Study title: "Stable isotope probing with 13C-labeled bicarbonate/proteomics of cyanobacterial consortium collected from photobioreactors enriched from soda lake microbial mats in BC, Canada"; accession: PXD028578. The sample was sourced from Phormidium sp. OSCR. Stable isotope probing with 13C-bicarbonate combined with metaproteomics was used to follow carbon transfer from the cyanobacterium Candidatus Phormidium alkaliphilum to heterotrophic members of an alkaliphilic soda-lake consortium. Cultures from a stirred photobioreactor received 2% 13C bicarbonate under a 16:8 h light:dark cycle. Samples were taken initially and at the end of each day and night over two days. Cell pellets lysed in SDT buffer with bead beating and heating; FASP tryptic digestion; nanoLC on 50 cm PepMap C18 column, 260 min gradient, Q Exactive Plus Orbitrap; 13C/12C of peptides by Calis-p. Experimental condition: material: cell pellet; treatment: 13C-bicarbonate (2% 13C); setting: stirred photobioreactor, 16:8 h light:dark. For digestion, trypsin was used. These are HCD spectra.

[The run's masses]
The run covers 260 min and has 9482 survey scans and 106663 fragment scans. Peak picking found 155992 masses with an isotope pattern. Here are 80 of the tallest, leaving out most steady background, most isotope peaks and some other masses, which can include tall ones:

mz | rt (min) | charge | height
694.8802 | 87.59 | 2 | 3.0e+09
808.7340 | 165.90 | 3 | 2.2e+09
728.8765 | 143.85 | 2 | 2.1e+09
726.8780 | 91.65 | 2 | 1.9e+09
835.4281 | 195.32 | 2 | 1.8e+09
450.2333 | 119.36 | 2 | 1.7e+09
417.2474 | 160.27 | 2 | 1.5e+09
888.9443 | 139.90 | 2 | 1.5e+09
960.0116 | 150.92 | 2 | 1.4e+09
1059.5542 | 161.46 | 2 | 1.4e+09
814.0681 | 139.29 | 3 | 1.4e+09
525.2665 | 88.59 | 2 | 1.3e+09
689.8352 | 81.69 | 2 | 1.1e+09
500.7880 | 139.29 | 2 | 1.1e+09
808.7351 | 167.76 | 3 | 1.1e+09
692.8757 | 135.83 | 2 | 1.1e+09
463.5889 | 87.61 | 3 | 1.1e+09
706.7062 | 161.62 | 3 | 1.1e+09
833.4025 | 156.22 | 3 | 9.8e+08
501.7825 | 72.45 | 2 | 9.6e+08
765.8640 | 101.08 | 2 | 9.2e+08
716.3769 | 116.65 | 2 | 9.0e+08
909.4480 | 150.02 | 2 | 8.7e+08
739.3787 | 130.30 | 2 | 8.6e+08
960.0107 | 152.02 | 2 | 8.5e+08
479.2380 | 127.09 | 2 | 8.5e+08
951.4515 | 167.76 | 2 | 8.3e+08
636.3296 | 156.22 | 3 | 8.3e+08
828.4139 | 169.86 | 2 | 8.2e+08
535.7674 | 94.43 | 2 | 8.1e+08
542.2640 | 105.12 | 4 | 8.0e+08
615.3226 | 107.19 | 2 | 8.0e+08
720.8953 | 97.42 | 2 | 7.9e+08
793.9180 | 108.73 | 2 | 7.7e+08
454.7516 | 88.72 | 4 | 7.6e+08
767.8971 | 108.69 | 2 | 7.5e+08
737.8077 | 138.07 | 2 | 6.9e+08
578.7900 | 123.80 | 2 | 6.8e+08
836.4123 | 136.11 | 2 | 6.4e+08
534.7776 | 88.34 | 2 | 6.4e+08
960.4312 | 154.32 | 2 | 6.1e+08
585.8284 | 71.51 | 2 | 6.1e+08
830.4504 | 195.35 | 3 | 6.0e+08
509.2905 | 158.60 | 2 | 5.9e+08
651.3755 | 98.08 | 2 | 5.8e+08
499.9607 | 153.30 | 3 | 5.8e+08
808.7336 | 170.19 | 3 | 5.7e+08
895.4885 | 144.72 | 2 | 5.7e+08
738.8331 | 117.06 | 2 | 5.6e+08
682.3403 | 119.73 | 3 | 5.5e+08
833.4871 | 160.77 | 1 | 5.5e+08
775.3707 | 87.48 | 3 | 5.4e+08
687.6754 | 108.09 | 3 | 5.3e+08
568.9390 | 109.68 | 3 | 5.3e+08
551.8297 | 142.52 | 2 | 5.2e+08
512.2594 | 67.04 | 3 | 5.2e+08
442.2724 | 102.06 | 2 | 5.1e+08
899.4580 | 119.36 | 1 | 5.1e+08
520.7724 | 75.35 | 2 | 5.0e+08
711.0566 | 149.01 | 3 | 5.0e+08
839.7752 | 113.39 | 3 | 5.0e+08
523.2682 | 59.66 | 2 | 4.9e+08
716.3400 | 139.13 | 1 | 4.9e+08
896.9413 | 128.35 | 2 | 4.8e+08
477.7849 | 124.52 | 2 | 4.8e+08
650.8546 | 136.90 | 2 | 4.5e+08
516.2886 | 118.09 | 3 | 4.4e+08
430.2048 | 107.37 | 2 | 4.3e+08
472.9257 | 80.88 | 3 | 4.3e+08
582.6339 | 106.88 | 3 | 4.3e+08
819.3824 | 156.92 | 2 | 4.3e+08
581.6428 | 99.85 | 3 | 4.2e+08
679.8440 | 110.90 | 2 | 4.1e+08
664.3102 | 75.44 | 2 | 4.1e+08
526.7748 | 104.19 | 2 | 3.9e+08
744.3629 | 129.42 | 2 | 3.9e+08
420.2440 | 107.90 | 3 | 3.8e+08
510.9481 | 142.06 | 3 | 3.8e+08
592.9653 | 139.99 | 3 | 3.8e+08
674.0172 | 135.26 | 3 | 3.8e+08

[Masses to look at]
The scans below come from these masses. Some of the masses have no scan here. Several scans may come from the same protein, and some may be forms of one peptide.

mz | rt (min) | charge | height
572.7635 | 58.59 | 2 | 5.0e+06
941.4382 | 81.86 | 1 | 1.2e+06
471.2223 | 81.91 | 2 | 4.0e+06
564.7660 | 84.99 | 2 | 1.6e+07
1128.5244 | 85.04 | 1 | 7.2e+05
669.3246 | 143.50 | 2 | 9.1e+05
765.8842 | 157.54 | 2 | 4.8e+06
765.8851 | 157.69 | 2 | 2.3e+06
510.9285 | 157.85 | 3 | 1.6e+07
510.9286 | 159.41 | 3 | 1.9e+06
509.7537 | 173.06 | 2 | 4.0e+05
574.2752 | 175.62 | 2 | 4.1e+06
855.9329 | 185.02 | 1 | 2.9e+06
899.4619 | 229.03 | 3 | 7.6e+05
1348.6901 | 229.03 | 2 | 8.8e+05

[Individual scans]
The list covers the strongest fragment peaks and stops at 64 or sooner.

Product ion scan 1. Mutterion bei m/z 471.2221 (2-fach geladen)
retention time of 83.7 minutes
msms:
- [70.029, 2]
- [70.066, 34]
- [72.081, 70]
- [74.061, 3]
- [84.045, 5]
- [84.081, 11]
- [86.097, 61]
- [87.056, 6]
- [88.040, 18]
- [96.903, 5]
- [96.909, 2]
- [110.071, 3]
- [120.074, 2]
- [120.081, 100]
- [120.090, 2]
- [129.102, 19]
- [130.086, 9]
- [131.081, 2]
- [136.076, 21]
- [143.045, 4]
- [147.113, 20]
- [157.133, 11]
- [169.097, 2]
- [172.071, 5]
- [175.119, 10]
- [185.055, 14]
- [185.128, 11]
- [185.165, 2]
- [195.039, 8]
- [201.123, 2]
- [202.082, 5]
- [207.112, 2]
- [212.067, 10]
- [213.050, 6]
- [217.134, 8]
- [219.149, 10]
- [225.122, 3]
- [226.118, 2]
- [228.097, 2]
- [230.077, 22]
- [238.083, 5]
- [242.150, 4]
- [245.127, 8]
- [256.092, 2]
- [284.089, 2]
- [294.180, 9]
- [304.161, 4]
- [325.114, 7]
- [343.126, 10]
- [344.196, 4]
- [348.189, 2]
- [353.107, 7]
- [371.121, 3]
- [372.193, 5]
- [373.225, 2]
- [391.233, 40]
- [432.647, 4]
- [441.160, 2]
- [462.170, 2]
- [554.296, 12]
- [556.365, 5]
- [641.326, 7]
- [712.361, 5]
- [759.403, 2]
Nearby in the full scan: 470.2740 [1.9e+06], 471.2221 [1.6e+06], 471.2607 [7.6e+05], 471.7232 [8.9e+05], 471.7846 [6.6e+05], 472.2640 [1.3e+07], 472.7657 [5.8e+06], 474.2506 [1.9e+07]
Matched peaks: 147.113 (y1+ +K), 294.180 (y2+ +F), 391.233 (y3+ +P), 554.296 (y4+ +Y), 641.326 (y5+ +S), 712.361 (y6+ +A), 230.077 (b2+ +DN), 129.102 (y1-H2O+), 130.086 (y1-NH3+), 373.225 (y3-H2O+), 212.067 (b2-H2O+), 213.050 (b2-NH3+), 284.089 (b3-NH3+), 371.121 (b4-NH3+), 88.040 (a1+), 202.082 (a2+), 217.134 (int(PF-CO)), 245.127 (int(PF)), 70.066 (P immonium), 84.081 (K-NH3 immonium), 87.056 (N immonium), 120.081 (F immonium), 136.076 (Y immonium)
First choice: DNASYPFK (confidence 99%)

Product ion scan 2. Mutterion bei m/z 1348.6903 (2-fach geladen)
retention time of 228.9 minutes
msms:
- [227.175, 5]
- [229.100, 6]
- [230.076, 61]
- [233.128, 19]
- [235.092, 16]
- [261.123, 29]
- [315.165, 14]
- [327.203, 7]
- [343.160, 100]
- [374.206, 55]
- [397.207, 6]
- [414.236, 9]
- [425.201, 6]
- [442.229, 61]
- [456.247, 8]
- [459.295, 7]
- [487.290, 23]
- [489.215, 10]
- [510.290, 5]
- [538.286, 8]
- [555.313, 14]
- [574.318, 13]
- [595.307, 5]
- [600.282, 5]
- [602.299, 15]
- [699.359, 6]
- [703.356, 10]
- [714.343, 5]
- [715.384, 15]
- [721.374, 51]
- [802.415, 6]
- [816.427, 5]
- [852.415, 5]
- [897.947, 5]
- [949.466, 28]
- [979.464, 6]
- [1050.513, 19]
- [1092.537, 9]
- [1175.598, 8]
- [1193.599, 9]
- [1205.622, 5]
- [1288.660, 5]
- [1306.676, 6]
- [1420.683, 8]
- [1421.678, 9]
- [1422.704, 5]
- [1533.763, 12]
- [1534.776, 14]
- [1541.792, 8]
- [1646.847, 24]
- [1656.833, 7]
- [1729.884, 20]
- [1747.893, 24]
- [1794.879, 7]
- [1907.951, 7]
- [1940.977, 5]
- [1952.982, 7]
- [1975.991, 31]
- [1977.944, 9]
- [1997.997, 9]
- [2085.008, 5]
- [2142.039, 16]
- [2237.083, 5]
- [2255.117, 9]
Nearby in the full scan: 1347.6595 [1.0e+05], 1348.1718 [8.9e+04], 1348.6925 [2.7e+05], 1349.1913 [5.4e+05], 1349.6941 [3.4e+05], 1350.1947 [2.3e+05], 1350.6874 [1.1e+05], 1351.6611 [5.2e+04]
Matched peaks: 235.092 (y2+ +SE), 721.374 (y6+), 852.415 (y7+ +M), 949.466 (y8+ +P), 1050.513 (y9+ +T), 1541.792 (y14+), 1656.833 (y15+ +D), 1940.977 (y19+), 1997.997 (y20+ +G), 2085.008 (y21+ +S), 2142.039 (y22+ +G), 2255.117 (y23+ +L), 230.076 (b2+ +DN), 343.160 (b3+ +L), 442.229 (b4+ +V), 555.313 (b5+ +L), 699.359 (b7+ +GS), 1420.683 (b16+), 1533.763 (b17+ +I), 1646.847 (b18+ +L), 1747.893 (b19+ +T), 1975.991 (b21+ +PM), 425.201 (b4-NH3+), 538.286 (b5-NH3+), 595.307 (b6-NH3+), 1729.884 (b19-H2O+), 315.165 (a3+), 414.236 (a4+), 227.175 (int(IL)), 229.100 (int(PM)), 233.128 (int(PY-CO)), 261.123 (int(PY)), 327.203 (int(NLV)), 374.206 (int(PYL)), 487.290 (int(PYLI)), 489.215 (int(PMPY)), 574.318 (int(PYLIS)), 602.299 (int(PMPYL)), 715.384 (int(PMPYLI)), 1421.678 (b16+ iso1), 1534.776 (b17+ iso1)
First choice: DNLVLGSGGGGIDGAHILTPMPYLISE (confidence 99%)

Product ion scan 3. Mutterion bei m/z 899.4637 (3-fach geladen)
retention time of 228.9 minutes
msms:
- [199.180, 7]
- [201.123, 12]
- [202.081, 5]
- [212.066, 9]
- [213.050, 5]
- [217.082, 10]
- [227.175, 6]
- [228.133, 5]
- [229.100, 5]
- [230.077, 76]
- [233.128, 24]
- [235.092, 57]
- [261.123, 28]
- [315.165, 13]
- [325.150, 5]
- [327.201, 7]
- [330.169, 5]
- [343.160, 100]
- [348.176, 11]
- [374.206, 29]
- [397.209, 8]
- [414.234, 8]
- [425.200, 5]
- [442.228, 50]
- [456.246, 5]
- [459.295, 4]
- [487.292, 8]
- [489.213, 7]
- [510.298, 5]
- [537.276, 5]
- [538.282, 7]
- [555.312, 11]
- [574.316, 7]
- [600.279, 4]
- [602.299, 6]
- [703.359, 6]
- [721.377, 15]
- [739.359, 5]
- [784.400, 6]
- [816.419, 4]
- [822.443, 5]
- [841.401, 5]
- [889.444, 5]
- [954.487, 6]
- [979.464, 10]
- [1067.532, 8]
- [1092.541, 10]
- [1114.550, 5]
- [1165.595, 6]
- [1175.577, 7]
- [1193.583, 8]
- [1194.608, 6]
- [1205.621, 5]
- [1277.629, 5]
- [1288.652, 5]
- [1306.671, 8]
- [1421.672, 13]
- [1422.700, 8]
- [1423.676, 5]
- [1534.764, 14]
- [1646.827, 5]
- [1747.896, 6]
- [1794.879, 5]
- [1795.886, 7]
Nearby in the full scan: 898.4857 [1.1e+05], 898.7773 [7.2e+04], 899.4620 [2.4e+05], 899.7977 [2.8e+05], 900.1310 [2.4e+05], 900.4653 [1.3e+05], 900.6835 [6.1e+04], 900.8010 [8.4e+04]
The same neutral mass as scan 2, at another charge and at about the same time. Recurring here: scan 2's b2+, b3+, b4+, b5+, b19+, y2+ and y6+.
Matched peaks: 235.092 (y2+ +SE), 348.176 (y3+ +I), 721.377 (y6+ +PYL), 230.077 (b2+ +DN), 343.160 (b3+ +L), 442.228 (b4+ +V), 555.312 (b5+ +L), 1747.896 (b19+), 217.082 (y2-H2O+), 330.169 (y3-H2O+), 703.359 (y6-H2O+), 212.066 (b2-H2O+), 213.050 (b2-NH3+), 325.150 (b3-H2O+), 425.200 (b4-NH3+), 538.282 (b5-NH3+), 739.359 (b8-NH3+), 202.081 (a2+), 315.165 (a3+), 414.234 (a4+), 199.180 (int(IL-CO)), 201.123 (int(IS)), 227.175 (int(IL)), 228.133 (int(NL)), 229.100 (int(PM)), 233.128 (int(PY-CO)), 261.123 (int(PY)), 327.201 (int(NLV)), 374.206 (int(PYL)), 487.292 (int(PYLI)), 489.213 (int(PMPY)), 602.299 (int(PMPYL))
First choice: DNLVLGSGGGGIDGAHILTPMPYLISE (confidence 90%)

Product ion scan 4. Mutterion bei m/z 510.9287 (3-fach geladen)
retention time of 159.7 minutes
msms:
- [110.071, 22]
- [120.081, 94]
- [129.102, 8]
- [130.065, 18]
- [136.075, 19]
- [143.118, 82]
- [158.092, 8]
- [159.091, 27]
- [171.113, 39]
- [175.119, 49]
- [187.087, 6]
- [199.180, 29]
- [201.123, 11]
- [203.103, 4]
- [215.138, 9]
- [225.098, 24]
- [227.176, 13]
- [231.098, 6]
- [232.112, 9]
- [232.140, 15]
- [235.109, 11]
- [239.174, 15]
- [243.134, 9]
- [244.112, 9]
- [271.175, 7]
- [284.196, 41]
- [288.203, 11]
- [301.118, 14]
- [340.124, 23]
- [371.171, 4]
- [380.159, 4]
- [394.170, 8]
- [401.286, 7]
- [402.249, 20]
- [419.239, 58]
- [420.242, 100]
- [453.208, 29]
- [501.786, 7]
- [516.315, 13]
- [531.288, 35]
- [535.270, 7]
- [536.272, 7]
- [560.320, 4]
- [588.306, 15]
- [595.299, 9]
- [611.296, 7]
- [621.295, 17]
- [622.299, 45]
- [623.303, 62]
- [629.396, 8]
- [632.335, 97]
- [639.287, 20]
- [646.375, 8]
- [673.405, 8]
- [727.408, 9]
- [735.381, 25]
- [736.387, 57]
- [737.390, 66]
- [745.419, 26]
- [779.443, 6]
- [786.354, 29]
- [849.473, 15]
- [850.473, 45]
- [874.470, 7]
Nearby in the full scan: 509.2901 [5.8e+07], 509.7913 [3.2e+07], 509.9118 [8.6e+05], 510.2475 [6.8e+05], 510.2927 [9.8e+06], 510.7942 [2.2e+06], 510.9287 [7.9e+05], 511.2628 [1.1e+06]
Matched peaks: 175.119 (y1+ +R), 288.203 (y2+ +I), 402.249 (y3+ +N), 531.288 (y4+ +E), 632.335 (y5+ +T), 745.419 (y6+ +L), 225.098 (b2+ +SH), 340.124 (b3+ +D), 453.208 (b4+ +L), 639.287 (b5+ +W), 786.354 (b6+ +F), 158.092 (y1-NH3+), 271.175 (y2-NH3+), 727.408 (y6-H2O+), 874.470 (y7-H2O+), 611.296 (a5+), 560.320 (int(LWFL)), 110.071 (H immonium), 120.081 (F immonium), 159.091 (W immonium)
First choice: SHDLWFLTENIR (confidence 99%)

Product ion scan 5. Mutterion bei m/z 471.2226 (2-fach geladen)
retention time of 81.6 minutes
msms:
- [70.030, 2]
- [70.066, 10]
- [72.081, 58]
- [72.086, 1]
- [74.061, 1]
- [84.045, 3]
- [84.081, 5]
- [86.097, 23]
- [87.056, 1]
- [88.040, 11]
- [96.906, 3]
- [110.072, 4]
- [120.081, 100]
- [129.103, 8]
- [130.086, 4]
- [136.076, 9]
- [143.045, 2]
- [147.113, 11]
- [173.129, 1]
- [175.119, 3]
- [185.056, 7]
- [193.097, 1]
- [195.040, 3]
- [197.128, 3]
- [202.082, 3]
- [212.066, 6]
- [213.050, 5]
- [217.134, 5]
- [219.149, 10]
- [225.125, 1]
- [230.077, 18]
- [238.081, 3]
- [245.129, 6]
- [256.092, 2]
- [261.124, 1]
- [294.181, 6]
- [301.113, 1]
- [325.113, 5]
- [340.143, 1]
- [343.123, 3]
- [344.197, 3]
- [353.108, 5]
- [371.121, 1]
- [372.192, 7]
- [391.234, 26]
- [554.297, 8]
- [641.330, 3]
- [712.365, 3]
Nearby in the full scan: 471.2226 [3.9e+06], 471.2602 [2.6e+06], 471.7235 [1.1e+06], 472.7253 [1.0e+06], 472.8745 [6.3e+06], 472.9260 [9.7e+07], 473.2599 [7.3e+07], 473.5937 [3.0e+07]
The same precursor as scan 1, but 2 min earlier. Recurring here: that scan's b2+, y1+, y2+, y3+, y4+, y5+ and y6+.
Matched peaks: 147.113 (y1+ +K), 294.181 (y2+ +F), 391.234 (y3+ +P), 554.297 (y4+ +Y), 641.330 (y5+ +S), 712.365 (y6+ +A), 230.077 (b2+ +DN), 301.113 (b3+ +A), 129.103 (y1-H2O+), 130.086 (y1-NH3+), 212.066 (b2-H2O+), 213.050 (b2-NH3+), 371.121 (b4-NH3+), 88.040 (a1+), 202.082 (a2+), 217.134 (int(PF-CO)), 245.129 (int(PF)), 261.124 (int(YP)), 70.066 (P immonium), 84.081 (K-NH3 immonium), 87.056 (N immonium), 120.081 (F immonium), 136.076 (Y immonium)
First choice: DNASYPFK (confidence 99%)

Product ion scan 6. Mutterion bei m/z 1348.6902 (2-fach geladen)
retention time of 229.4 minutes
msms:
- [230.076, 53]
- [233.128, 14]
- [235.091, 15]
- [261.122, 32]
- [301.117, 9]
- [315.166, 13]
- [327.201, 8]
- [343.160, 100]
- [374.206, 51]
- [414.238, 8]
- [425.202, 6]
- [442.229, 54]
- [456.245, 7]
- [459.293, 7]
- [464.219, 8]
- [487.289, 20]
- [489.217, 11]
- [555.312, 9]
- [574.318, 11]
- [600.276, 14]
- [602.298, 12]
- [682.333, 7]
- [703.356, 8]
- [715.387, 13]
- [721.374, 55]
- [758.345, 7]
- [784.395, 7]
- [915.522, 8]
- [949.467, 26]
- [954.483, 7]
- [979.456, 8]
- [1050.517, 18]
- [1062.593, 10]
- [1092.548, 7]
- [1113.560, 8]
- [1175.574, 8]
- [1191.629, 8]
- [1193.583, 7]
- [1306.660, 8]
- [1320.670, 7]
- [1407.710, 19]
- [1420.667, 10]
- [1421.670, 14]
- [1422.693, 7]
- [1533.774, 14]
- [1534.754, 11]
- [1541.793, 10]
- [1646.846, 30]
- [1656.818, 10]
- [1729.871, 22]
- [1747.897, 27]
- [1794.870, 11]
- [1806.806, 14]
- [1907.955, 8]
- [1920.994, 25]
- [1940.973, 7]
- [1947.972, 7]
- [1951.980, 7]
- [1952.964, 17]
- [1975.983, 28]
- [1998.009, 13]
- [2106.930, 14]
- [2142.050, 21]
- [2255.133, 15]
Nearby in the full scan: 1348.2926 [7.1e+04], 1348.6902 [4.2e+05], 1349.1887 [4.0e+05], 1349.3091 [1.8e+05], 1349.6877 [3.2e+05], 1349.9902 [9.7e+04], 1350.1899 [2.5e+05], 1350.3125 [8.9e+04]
The same precursor as scan 2. Shared peaks include that scan's y8+, y9+, y14+, y15+, y19+, y20+, y22+ and y23+.
Matched peaks: 235.091 (y2+ +SE), 721.374 (y6+), 949.467 (y8+ +PM), 1050.517 (y9+ +T), 1541.793 (y14+), 1656.818 (y15+ +D), 1940.973 (y19+), 1998.009 (y20+ +G), 2142.050 (y22+ +GS), 2255.133 (y23+ +L), 230.076 (b2+ +DN), 343.160 (b3+ +L), 442.229 (b4+ +V), 555.312 (b5+ +L), 1420.667 (b16+), 1533.774 (b17+ +I), 1646.846 (b18+ +L), 1747.897 (b19+ +T), 1975.983 (b21+ +PM), 425.202 (b4-NH3+), 682.333 (b7-NH3+), 1729.871 (b19-H2O+), 315.166 (a3+), 233.128 (int(PY-CO)), 261.122 (int(PY)), 327.201 (int(NLV)), 374.206 (int(PYL)), 487.289 (int(PYLI)), 489.217 (int(PMPY)), 574.318 (int(PYLIS)), 602.298 (int(PMPYL)), 715.387 (int(PMPYLI)), 1421.670 (b16+ iso1)
First choice: DNLVLGSGGGGIDGAHILTPMPYLISE (confidence 99%)

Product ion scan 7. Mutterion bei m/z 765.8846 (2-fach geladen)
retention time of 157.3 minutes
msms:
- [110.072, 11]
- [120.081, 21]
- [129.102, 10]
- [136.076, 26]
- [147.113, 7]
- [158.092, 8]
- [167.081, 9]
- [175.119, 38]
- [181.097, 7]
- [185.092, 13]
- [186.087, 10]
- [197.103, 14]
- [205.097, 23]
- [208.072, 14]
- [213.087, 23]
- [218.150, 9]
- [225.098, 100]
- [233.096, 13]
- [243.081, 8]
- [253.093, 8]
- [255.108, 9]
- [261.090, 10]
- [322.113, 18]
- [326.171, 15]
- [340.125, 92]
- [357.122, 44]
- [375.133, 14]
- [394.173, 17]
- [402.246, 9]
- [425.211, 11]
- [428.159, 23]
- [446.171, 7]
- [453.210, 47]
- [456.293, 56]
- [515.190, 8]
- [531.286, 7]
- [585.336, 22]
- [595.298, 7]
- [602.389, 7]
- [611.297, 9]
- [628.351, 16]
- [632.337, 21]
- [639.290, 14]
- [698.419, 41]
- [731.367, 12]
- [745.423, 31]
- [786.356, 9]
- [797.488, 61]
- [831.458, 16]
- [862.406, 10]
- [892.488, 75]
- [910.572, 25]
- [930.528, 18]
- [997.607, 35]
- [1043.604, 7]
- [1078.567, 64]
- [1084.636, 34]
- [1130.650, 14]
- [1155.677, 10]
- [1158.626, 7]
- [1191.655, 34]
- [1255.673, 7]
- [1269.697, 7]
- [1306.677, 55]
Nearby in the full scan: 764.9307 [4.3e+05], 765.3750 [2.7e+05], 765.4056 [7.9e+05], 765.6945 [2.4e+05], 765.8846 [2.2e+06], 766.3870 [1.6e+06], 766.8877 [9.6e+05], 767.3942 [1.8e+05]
The same neutral mass as scan 4, at another charge, but 2 min earlier. The peaks in common include scan 4's b4+, b5+, b6+, y1+, y3+, y4+, y5+ and y6+.
Matched peaks: 175.119 (y1+ +R), 402.246 (y3+ +NI), 531.286 (y4+ +E), 632.337 (y5+ +T), 745.423 (y6+ +L), 892.488 (y7+ +F), 1078.567 (y8+ +W), 1191.655 (y9+ +L), 1306.677 (y10+ +D), 225.098 (b2+ +SH), 340.125 (b3+ +D), 453.210 (b4+ +L), 639.290 (b5+ +W), 786.356 (b6+ +F), 158.092 (y1-NH3+), 322.113 (b3-H2O+), 197.103 (a2+), 425.211 (a4+), 611.297 (a5+), 253.093 (int(HD)), 110.072 (H immonium), 120.081 (F immonium)
First choice: SHDLWFLTENIR (confidence 90%)
Probably mixed in: FGAPDIVNDGITIAK/2 at m/z 765.91, with 147.113 (y1+), 205.097 (b2+), 218.150 (y2+), 602.389 (y6+), 831.458 (y8+), 930.528 (y9+), 1043.604 (y10+)

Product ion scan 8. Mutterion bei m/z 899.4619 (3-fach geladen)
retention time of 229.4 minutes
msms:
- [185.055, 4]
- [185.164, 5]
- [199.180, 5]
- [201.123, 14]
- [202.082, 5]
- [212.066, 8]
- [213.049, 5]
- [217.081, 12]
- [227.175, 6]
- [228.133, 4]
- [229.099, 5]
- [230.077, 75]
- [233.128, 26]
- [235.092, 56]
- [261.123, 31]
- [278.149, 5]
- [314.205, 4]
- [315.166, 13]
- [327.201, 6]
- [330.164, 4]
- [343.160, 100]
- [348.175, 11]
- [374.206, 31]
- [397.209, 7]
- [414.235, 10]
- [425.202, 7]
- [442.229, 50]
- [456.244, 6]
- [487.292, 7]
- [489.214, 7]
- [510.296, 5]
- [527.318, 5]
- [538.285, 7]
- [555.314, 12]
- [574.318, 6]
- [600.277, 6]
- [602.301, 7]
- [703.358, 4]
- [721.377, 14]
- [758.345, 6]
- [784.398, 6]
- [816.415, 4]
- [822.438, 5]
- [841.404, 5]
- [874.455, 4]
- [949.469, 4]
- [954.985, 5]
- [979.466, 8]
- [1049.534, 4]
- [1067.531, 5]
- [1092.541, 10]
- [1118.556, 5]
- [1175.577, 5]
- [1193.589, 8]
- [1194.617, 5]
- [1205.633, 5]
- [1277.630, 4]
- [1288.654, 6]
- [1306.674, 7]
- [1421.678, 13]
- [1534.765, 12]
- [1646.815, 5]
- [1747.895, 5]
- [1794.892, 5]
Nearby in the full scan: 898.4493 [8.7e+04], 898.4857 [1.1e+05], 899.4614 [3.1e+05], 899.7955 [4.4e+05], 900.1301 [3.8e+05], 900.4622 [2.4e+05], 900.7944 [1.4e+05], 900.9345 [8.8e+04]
Same neutral mass as scan 6, at another charge and at about the same time. Shared peaks include that scan's b2+, b3+, b4+, b5+, b19+, y2+, y6+ and y8+.
Matched peaks: 235.092 (y2+ +SE), 348.175 (y3+ +I), 721.377 (y6+ +PYL), 949.469 (y8+ +PM), 230.077 (b2+ +DN), 343.160 (b3+ +L), 442.229 (b4+ +V), 555.314 (b5+ +L), 1747.895 (b19+), 874.455 (b19++), 1118.556 (b23++), 217.081 (y2-H2O+), 330.164 (y3-H2O+), 703.358 (y6-H2O+), 212.066 (b2-H2O+), 213.049 (b2-NH3+), 425.202 (b4-NH3+), 538.285 (b5-NH3+), 202.082 (a2+), 315.166 (a3+), 414.235 (a4+), 527.318 (a5+), 199.180 (int(IL-CO)), 201.123 (int(IS)), 227.175 (int(IL)), 228.133 (int(NL)), 229.099 (int(PM)), 233.128 (int(PY-CO)), 261.123 (int(PY)), 314.205 (int(LIS)), 327.201 (int(NLV)), 374.206 (int(PYL)), 487.292 (int(PYLI)), 489.214 (int(PMPY)), 602.301 (int(PMPYL))
First choice: DNLVLGSGGGGIDGAHILTPMPYLISE (confidence 90%)

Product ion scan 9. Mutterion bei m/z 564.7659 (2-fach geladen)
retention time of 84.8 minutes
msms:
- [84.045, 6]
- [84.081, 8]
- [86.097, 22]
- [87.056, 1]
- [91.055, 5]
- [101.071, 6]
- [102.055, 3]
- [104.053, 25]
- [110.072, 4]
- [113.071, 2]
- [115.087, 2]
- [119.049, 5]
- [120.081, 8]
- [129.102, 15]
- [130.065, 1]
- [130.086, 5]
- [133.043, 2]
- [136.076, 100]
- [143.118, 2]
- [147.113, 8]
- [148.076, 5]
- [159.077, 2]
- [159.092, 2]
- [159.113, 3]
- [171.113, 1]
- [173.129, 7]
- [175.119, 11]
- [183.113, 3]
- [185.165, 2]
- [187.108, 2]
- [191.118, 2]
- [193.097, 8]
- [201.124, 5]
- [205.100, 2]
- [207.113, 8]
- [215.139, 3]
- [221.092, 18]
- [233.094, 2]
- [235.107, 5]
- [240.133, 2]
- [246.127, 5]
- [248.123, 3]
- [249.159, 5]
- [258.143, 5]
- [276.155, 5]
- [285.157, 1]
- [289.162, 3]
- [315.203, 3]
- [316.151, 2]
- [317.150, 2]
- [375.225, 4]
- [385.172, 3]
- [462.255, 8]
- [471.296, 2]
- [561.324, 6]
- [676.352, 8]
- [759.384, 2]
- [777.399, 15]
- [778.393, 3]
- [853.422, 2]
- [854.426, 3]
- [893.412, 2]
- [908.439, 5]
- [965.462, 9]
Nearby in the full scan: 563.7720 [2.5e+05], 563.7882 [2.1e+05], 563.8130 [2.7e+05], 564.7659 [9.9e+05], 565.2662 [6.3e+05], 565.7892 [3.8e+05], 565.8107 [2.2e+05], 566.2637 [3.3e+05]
Matched peaks: 147.113 (y1+ +K), 276.155 (y2+ +E), 375.225 (y3+ +V), 462.255 (y4+ +S), 561.324 (y5+ +V), 676.352 (y6+ +D), 777.399 (y7+ +T), 908.439 (y8+ +M), 965.462 (y9+ +G), 221.092 (b2+ +YG), 129.102 (y1-H2O+), 130.086 (y1-NH3+), 258.143 (y2-H2O+), 759.384 (y7-H2O+), 193.097 (a2+), 159.113 (int(VS-CO)), 187.108 (int(VS)), 205.100 (int(MT-CO)), 233.094 (int(MT)), 316.151 (int(TDV)), 84.045 (E-H2O immonium), 84.081 (K-NH3 immonium), 102.055 (E immonium), 104.053 (M immonium), 136.076 (Y immonium)
First choice: YGMTDVSVEK (confidence 99%)

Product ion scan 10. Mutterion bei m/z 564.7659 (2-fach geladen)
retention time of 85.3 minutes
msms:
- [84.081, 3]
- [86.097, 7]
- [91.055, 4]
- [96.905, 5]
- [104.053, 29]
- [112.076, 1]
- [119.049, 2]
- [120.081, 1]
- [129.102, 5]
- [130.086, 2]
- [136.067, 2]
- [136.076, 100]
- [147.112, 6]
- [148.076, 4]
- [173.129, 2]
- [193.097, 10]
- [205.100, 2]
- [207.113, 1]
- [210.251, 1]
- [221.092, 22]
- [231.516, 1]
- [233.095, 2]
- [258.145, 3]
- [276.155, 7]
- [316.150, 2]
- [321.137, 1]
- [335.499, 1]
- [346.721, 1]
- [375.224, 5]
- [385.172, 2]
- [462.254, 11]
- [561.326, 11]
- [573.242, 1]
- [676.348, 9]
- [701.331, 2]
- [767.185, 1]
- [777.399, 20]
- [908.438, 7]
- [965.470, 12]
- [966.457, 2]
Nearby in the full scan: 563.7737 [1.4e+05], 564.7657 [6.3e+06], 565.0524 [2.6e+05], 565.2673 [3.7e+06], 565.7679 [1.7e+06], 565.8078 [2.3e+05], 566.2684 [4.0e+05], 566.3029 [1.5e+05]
The same precursor as scan 9. Recurring here: scan 9's y2+, y3+, y4+, y5+, y6+, y7+, y8+ and y9+.
Matched peaks: 147.112 (y1+ +K), 276.155 (y2+ +E), 375.224 (y3+ +V), 462.254 (y4+ +S), 561.326 (y5+ +V), 676.348 (y6+ +D), 777.399 (y7+ +T), 908.438 (y8+ +M), 965.470 (y9+ +G), 221.092 (b2+ +YG), 129.102 (y1-H2O+), 130.086 (y1-NH3+), 258.145 (y2-H2O+), 193.097 (a2+), 205.100 (int(MT-CO)), 233.095 (int(MT)), 316.150 (int(TDV)), 84.081 (K-NH3 immonium), 104.053 (M immonium), 136.076 (Y immonium)
First choice: YGMTDVSVEK (confidence 99%)

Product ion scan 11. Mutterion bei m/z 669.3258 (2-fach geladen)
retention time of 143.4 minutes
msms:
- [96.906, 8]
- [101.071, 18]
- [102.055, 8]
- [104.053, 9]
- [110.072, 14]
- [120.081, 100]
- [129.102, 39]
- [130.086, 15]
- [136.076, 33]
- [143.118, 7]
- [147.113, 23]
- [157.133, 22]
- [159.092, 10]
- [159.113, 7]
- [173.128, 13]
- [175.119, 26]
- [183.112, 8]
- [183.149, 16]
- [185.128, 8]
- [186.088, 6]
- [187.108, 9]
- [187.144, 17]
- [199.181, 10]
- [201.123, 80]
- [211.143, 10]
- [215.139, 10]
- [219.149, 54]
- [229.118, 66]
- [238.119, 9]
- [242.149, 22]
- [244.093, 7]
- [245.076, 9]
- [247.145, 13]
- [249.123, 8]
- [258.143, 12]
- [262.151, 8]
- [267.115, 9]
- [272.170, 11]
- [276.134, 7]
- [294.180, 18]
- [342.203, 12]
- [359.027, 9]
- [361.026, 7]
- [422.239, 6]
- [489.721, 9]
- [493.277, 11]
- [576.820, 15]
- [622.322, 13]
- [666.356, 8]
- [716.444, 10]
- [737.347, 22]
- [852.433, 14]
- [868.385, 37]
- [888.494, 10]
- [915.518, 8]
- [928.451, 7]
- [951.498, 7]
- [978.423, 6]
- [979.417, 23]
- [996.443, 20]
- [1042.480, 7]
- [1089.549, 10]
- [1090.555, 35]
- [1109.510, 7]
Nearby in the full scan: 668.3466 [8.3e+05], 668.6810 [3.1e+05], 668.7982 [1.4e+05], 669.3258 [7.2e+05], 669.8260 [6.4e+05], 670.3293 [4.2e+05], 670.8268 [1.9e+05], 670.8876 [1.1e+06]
Matched peaks: 147.113 (y1+ +K), 294.180 (y2+ +F), 422.239 (y3+ +Q), 493.277 (y4+ +A), 622.322 (y5+ +E), 737.347 (y6+ +D), 868.385 (y7+ +M), 996.443 (y8+ +Q), 229.118 (b2+ +EV), 342.203 (b3+ +I), 129.102 (y1-H2O+), 130.086 (y1-NH3+), 979.417 (y8-NH3+), 489.721 (y8-H2O++), 102.055 (a1+), 201.123 (a2+), 242.149 (int(IQ)), 245.076 (int(DE)), 276.134 (int(QF)), 101.071 (Q immonium), 104.053 (M immonium), 120.081 (F immonium)
First choice: EVIQMDEAQFK (confidence 99%)

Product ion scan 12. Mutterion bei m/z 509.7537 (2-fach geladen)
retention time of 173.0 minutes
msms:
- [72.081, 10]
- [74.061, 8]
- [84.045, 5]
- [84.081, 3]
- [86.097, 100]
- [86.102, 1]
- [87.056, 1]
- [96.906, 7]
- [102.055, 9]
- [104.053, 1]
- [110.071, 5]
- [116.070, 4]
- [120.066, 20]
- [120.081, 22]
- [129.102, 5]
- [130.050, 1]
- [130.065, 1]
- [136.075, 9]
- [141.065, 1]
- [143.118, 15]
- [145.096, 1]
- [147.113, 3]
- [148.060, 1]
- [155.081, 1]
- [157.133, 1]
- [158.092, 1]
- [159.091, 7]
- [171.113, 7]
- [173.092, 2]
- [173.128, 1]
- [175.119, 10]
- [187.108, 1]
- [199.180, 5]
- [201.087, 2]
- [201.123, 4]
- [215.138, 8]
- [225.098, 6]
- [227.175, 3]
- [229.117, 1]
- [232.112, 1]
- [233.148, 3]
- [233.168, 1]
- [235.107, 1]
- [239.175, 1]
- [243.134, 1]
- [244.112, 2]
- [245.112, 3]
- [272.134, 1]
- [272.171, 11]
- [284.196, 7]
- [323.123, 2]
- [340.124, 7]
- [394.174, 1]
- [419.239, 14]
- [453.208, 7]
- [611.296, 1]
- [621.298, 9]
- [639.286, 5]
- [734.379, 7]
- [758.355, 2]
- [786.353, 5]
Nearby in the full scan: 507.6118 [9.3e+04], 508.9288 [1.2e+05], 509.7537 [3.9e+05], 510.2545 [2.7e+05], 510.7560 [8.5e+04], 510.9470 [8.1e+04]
Relative to scan 7, this peptide measures about 512.26 Da lighter. Recurring here: that scan's b2+, b3+, b4+, b5+ and b6+.
Matched peaks: 120.066 (y1+ +T), 233.148 (y2+ +L), 225.098 (b2+ +SH), 340.124 (b3+ +D), 453.208 (b4+ +L), 639.286 (b5+ +W), 786.353 (b6+ +F), 102.055 (y1-H2O+), 215.138 (y2-H2O+), 611.296 (a5+), 758.355 (a6+), 201.123 (int(DL-CO)), 229.117 (int(DL)), 74.061 (T immonium), 86.097 (L/I immonium), 110.071 (H immonium), 120.081 (F immonium), 159.091 (W immonium)
First choice: SHDLWFLT (confidence 95%)

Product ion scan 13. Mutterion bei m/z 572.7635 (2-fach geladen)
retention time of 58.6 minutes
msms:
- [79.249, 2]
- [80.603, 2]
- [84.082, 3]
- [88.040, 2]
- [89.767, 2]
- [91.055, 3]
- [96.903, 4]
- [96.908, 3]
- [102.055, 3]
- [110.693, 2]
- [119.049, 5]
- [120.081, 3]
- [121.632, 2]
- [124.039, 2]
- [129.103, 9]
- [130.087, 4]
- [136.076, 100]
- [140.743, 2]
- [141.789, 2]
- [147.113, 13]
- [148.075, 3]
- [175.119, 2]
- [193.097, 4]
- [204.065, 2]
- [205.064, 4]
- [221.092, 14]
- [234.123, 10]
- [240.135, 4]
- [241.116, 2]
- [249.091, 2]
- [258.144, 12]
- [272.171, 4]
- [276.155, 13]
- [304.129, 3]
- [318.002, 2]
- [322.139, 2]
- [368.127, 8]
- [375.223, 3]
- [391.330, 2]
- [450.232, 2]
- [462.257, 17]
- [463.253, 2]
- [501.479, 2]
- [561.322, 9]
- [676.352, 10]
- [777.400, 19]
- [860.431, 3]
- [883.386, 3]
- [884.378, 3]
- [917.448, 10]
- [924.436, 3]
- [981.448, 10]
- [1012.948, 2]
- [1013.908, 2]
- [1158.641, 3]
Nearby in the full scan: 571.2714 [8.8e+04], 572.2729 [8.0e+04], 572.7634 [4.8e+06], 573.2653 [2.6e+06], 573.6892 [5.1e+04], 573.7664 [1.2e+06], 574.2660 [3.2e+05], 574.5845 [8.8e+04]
Relative to scan 9, the neutral mass is about 16.00 Da heavier. Shared peaks include scan 9's b2+, y1+, y2+, y3+, y4+, y5+, y6+ and y7+. Shifted by that mass: that scan's y8+ to 924.436, y9+ to 981.448.
Matched peaks: 147.113 (y1+ +K), 276.155 (y2+ +E), 375.223 (y3+ +V), 462.257 (y4+ +S), 561.322 (y5+ +V), 676.352 (y6+ +D), 777.400 (y7+ +T), 924.436 (y8+ +M[+15.9949]), 981.448 (y9+ +G), 221.092 (b2+ +YG), 368.127 (b3+ +M[+15.9949]), 129.103 (y1-H2O+), 130.087 (y1-NH3+), 258.144 (y2-H2O+), 860.431 (y8-CH4SO+), 304.129 (b3-CH4SO+), 193.097 (a2+), 205.064 (int(GM[+15.9949])), 249.091 (int(M[+15.9949]T)), 84.082 (K-NH3 immonium), 88.040 (D immonium), 102.055 (E immonium), 136.076 (Y immonium)
First choice: YGM[+15.9949]TDVSVEK (confidence 99%)

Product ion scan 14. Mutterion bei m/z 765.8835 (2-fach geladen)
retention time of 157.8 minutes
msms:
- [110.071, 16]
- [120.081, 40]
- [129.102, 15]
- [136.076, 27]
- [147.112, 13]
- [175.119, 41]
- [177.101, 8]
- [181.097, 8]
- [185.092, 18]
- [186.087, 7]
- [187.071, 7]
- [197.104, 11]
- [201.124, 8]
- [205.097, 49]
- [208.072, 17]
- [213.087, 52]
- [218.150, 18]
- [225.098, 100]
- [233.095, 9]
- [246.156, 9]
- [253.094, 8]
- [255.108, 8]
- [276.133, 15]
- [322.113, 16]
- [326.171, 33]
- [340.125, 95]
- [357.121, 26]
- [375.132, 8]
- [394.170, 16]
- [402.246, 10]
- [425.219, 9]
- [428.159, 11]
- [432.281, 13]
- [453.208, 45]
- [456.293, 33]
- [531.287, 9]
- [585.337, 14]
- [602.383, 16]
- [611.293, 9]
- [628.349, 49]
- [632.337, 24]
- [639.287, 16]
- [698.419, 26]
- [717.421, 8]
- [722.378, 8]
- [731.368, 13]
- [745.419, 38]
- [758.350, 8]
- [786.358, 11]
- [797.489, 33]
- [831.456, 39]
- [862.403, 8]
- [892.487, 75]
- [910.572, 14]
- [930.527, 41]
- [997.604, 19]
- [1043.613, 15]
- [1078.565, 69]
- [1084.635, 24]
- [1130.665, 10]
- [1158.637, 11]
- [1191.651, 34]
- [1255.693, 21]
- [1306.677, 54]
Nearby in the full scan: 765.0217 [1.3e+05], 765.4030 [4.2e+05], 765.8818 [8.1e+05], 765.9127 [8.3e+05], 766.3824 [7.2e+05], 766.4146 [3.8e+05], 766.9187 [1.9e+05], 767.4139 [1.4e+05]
The same precursor as scan 7. Recurring here: that scan's y3+, y4+, y5+, y6+, y7+, y8+, y9+ and y10+.
Matched peaks: 175.119 (y1+ +R), 402.246 (y3+ +NI), 531.287 (y4+ +E), 632.337 (y5+ +T), 745.419 (y6+ +L), 892.487 (y7+ +F), 1078.565 (y8+ +W), 1191.651 (y9+ +L), 1306.677 (y10+ +D), 722.378 (y11++ +H), 225.098 (b2+ +SH), 340.125 (b3+ +D), 453.208 (b4+ +L), 639.287 (b5+ +W), 786.358 (b6+ +F), 322.113 (b3-H2O+), 197.104 (a2+), 611.293 (a5+), 253.094 (int(HD)), 110.071 (H immonium), 120.081 (F immonium)
First choice: SHDLWFLTENIR (confidence 90%)
Probably mixed in: FGAPDIVNDGITIAK/2 at m/z 765.91, with 147.112 (y1+), 205.097 (b2+), 218.150 (y2+), 276.133 (b3+), 432.281 (y4+), 602.383 (y6+), 831.456 (y8+), 930.527 (y9+), 1043.613 (y10+), 1158.637 (y11+), 1255.693 (y12+)

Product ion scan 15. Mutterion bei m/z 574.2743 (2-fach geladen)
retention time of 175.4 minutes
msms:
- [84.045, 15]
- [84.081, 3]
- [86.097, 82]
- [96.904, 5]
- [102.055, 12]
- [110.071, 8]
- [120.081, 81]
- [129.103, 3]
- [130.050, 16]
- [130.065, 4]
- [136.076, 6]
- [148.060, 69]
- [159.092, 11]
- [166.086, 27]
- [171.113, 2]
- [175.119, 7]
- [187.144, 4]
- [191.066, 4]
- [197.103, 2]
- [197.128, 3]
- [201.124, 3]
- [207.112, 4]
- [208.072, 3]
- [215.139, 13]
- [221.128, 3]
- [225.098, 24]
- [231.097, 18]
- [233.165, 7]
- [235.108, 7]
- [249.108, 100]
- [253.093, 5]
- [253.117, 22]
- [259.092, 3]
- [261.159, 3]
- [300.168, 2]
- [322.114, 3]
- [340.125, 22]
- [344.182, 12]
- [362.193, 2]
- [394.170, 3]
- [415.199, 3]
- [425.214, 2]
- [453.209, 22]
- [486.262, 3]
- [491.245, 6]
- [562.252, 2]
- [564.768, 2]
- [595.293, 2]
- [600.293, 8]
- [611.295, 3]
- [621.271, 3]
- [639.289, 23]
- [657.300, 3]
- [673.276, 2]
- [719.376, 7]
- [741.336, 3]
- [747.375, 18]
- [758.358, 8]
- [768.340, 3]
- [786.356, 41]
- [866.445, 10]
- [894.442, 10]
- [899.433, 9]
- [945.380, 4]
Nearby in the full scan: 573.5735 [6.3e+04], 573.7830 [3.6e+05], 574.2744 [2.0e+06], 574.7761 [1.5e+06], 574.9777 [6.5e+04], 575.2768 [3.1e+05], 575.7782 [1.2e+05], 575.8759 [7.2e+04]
Relative to scan 12, the neutral mass is about 129.04 Da heavier. The peaks in common include that scan's b2+, b3+, b4+, b5+ and b6+. Moved by the same mass: scan 12's y1+ to 249.108 (y2+ here), y2+ to 362.193 (y3+ here).
Matched peaks: 148.060 (y1+ +E), 249.108 (y2+ +T), 362.193 (y3+ +L), 225.098 (b2+ +SH), 340.125 (b3+ +D), 453.209 (b4+ +L), 639.289 (b5+ +W), 786.356 (b6+ +F), 899.433 (b7+ +L), 130.050 (y1-H2O+), 231.097 (y2-H2O+), 344.182 (y3-H2O+), 491.245 (y4-H2O+), 322.114 (b3-H2O+), 621.271 (b5-H2O+), 768.340 (b6-H2O+), 197.103 (a2+), 425.214 (a4+), 611.295 (a5+), 758.358 (a6+), 187.144 (int(LT-CO)), 197.128 (int(LT-H2O)), 215.139 (int(LT)), 233.165 (int(FL-CO)), 253.093 (int(HD)), 261.159 (int(FL)), 300.168 (int(LW)), 415.199 (int(DLW)), 84.045 (E-H2O immonium), 86.097 (L/I immonium), 102.055 (E immonium), 110.071 (H immonium), 120.081 (F immonium), 159.092 (W immonium)
First choice: SHDLWFLTE (confidence 95%)

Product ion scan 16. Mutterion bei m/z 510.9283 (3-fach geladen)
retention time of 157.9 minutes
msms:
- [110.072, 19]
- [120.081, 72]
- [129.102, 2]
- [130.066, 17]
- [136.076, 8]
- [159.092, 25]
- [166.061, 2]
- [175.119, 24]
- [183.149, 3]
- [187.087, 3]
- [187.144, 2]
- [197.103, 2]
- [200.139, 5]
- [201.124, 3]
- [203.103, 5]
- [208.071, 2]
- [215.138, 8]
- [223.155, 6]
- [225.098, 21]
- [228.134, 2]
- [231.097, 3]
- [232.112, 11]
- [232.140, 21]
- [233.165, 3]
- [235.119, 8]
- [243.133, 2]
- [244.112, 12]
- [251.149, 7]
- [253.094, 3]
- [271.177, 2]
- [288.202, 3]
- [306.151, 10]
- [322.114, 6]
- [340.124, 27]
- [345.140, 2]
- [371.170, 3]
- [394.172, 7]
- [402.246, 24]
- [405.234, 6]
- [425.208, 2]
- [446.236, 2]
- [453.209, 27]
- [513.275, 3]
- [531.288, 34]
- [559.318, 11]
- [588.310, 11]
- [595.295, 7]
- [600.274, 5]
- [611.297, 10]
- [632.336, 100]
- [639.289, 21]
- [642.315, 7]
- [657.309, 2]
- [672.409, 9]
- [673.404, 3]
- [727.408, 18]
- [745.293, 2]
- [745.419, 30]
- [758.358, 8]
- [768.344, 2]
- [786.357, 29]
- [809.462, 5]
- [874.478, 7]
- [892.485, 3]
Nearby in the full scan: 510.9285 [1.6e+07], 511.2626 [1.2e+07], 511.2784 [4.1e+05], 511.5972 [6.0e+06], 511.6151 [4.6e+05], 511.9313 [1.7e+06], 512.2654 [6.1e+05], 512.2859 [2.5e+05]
Same precursor as scan 4, but 2 min earlier. The peaks in common include scan 4's b5+, b6+, y1+, y2+, y3+, y4+, y5+ and y6+.
Matched peaks: 175.119 (y1+ +R), 288.202 (y2+ +I), 402.246 (y3+ +N), 531.288 (y4+ +E), 632.336 (y5+ +T), 745.419 (y6+ +L), 892.485 (y7+ +F), 225.098 (b2+ +SH), 340.124 (b3+ +D), 453.209 (b4+ +L), 639.289 (b5+ +W), 786.357 (b6+ +F), 271.177 (y2-NH3+), 513.275 (y4-H2O+), 727.408 (y6-H2O+), 874.478 (y7-H2O+), 322.114 (b3-H2O+), 768.344 (b6-H2O+), 197.103 (a2+), 611.297 (a5+), 758.358 (a6+), 187.144 (int(LT-CO)), 200.139 (int(NI-CO)), 203.103 (int(TE-CO)), 215.138 (int(LT)), 228.134 (int(NI)), 231.097 (int(TE)), 253.094 (int(HD)), 345.140 (int(TEN)), 110.072 (H immonium), 120.081 (F immonium), 159.092 (W immonium)
First choice: SHDLWFLTENIR (confidence 99%)

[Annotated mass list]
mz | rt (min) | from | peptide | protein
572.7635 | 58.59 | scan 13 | YGM[+15.9949]TDVSVEK | Bicarbonate-binding protein (A0A1U7J6Q7)
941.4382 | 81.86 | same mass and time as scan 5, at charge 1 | DNASYPFK | Bicarbonate-binding protein (A0A1U7J6Q7)
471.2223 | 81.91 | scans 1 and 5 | DNASYPFK | Bicarbonate-binding protein (A0A1U7J6Q7)
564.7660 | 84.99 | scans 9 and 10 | YGMTDVSVEK | Bicarbonate-binding protein (A0A1U7J6Q7)
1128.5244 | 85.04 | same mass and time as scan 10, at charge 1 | YGMTDVSVEK | Bicarbonate-binding protein (A0A1U7J6Q7)
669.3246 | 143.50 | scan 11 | EVIQMDEAQFK | -
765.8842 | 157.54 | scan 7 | SHDLWFLTENIR | Bicarbonate-binding protein (A0A1U7J6Q7)
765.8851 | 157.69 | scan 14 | SHDLWFLTENIR | Bicarbonate-binding protein (A0A1U7J6Q7)
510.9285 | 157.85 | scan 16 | SHDLWFLTENIR | Bicarbonate-binding protein (A0A1U7J6Q7)
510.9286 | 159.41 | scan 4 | SHDLWFLTENIR | Bicarbonate-binding protein (A0A1U7J6Q7)
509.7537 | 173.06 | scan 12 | SHDLWFLT | Bicarbonate-binding protein (A0A1U7J6Q7)
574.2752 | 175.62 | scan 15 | SHDLWFLTE | Bicarbonate-binding protein (A0A1U7J6Q7)
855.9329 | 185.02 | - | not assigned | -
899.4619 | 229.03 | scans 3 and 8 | DNLVLGSGGGGIDGAHILTPMPYLISE | Bicarbonate-binding protein (A0A1U7J6Q7)
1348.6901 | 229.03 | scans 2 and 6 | DNLVLGSGGGGIDGAHILTPMPYLISE | Bicarbonate-binding protein (A0A1U7J6Q7)

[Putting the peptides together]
- Scans 1, 2, 3, 4, 5, 6, 7, 8, 9, 10, 12, 13, 14, 15 and 16: 6 peptides of Bicarbonate-binding protein (NIES30_08905, A0A1U7J6Q7, Phormidium tenue). These scans cover residues 80-89, 98-124 and 348-367 of its 437 residues.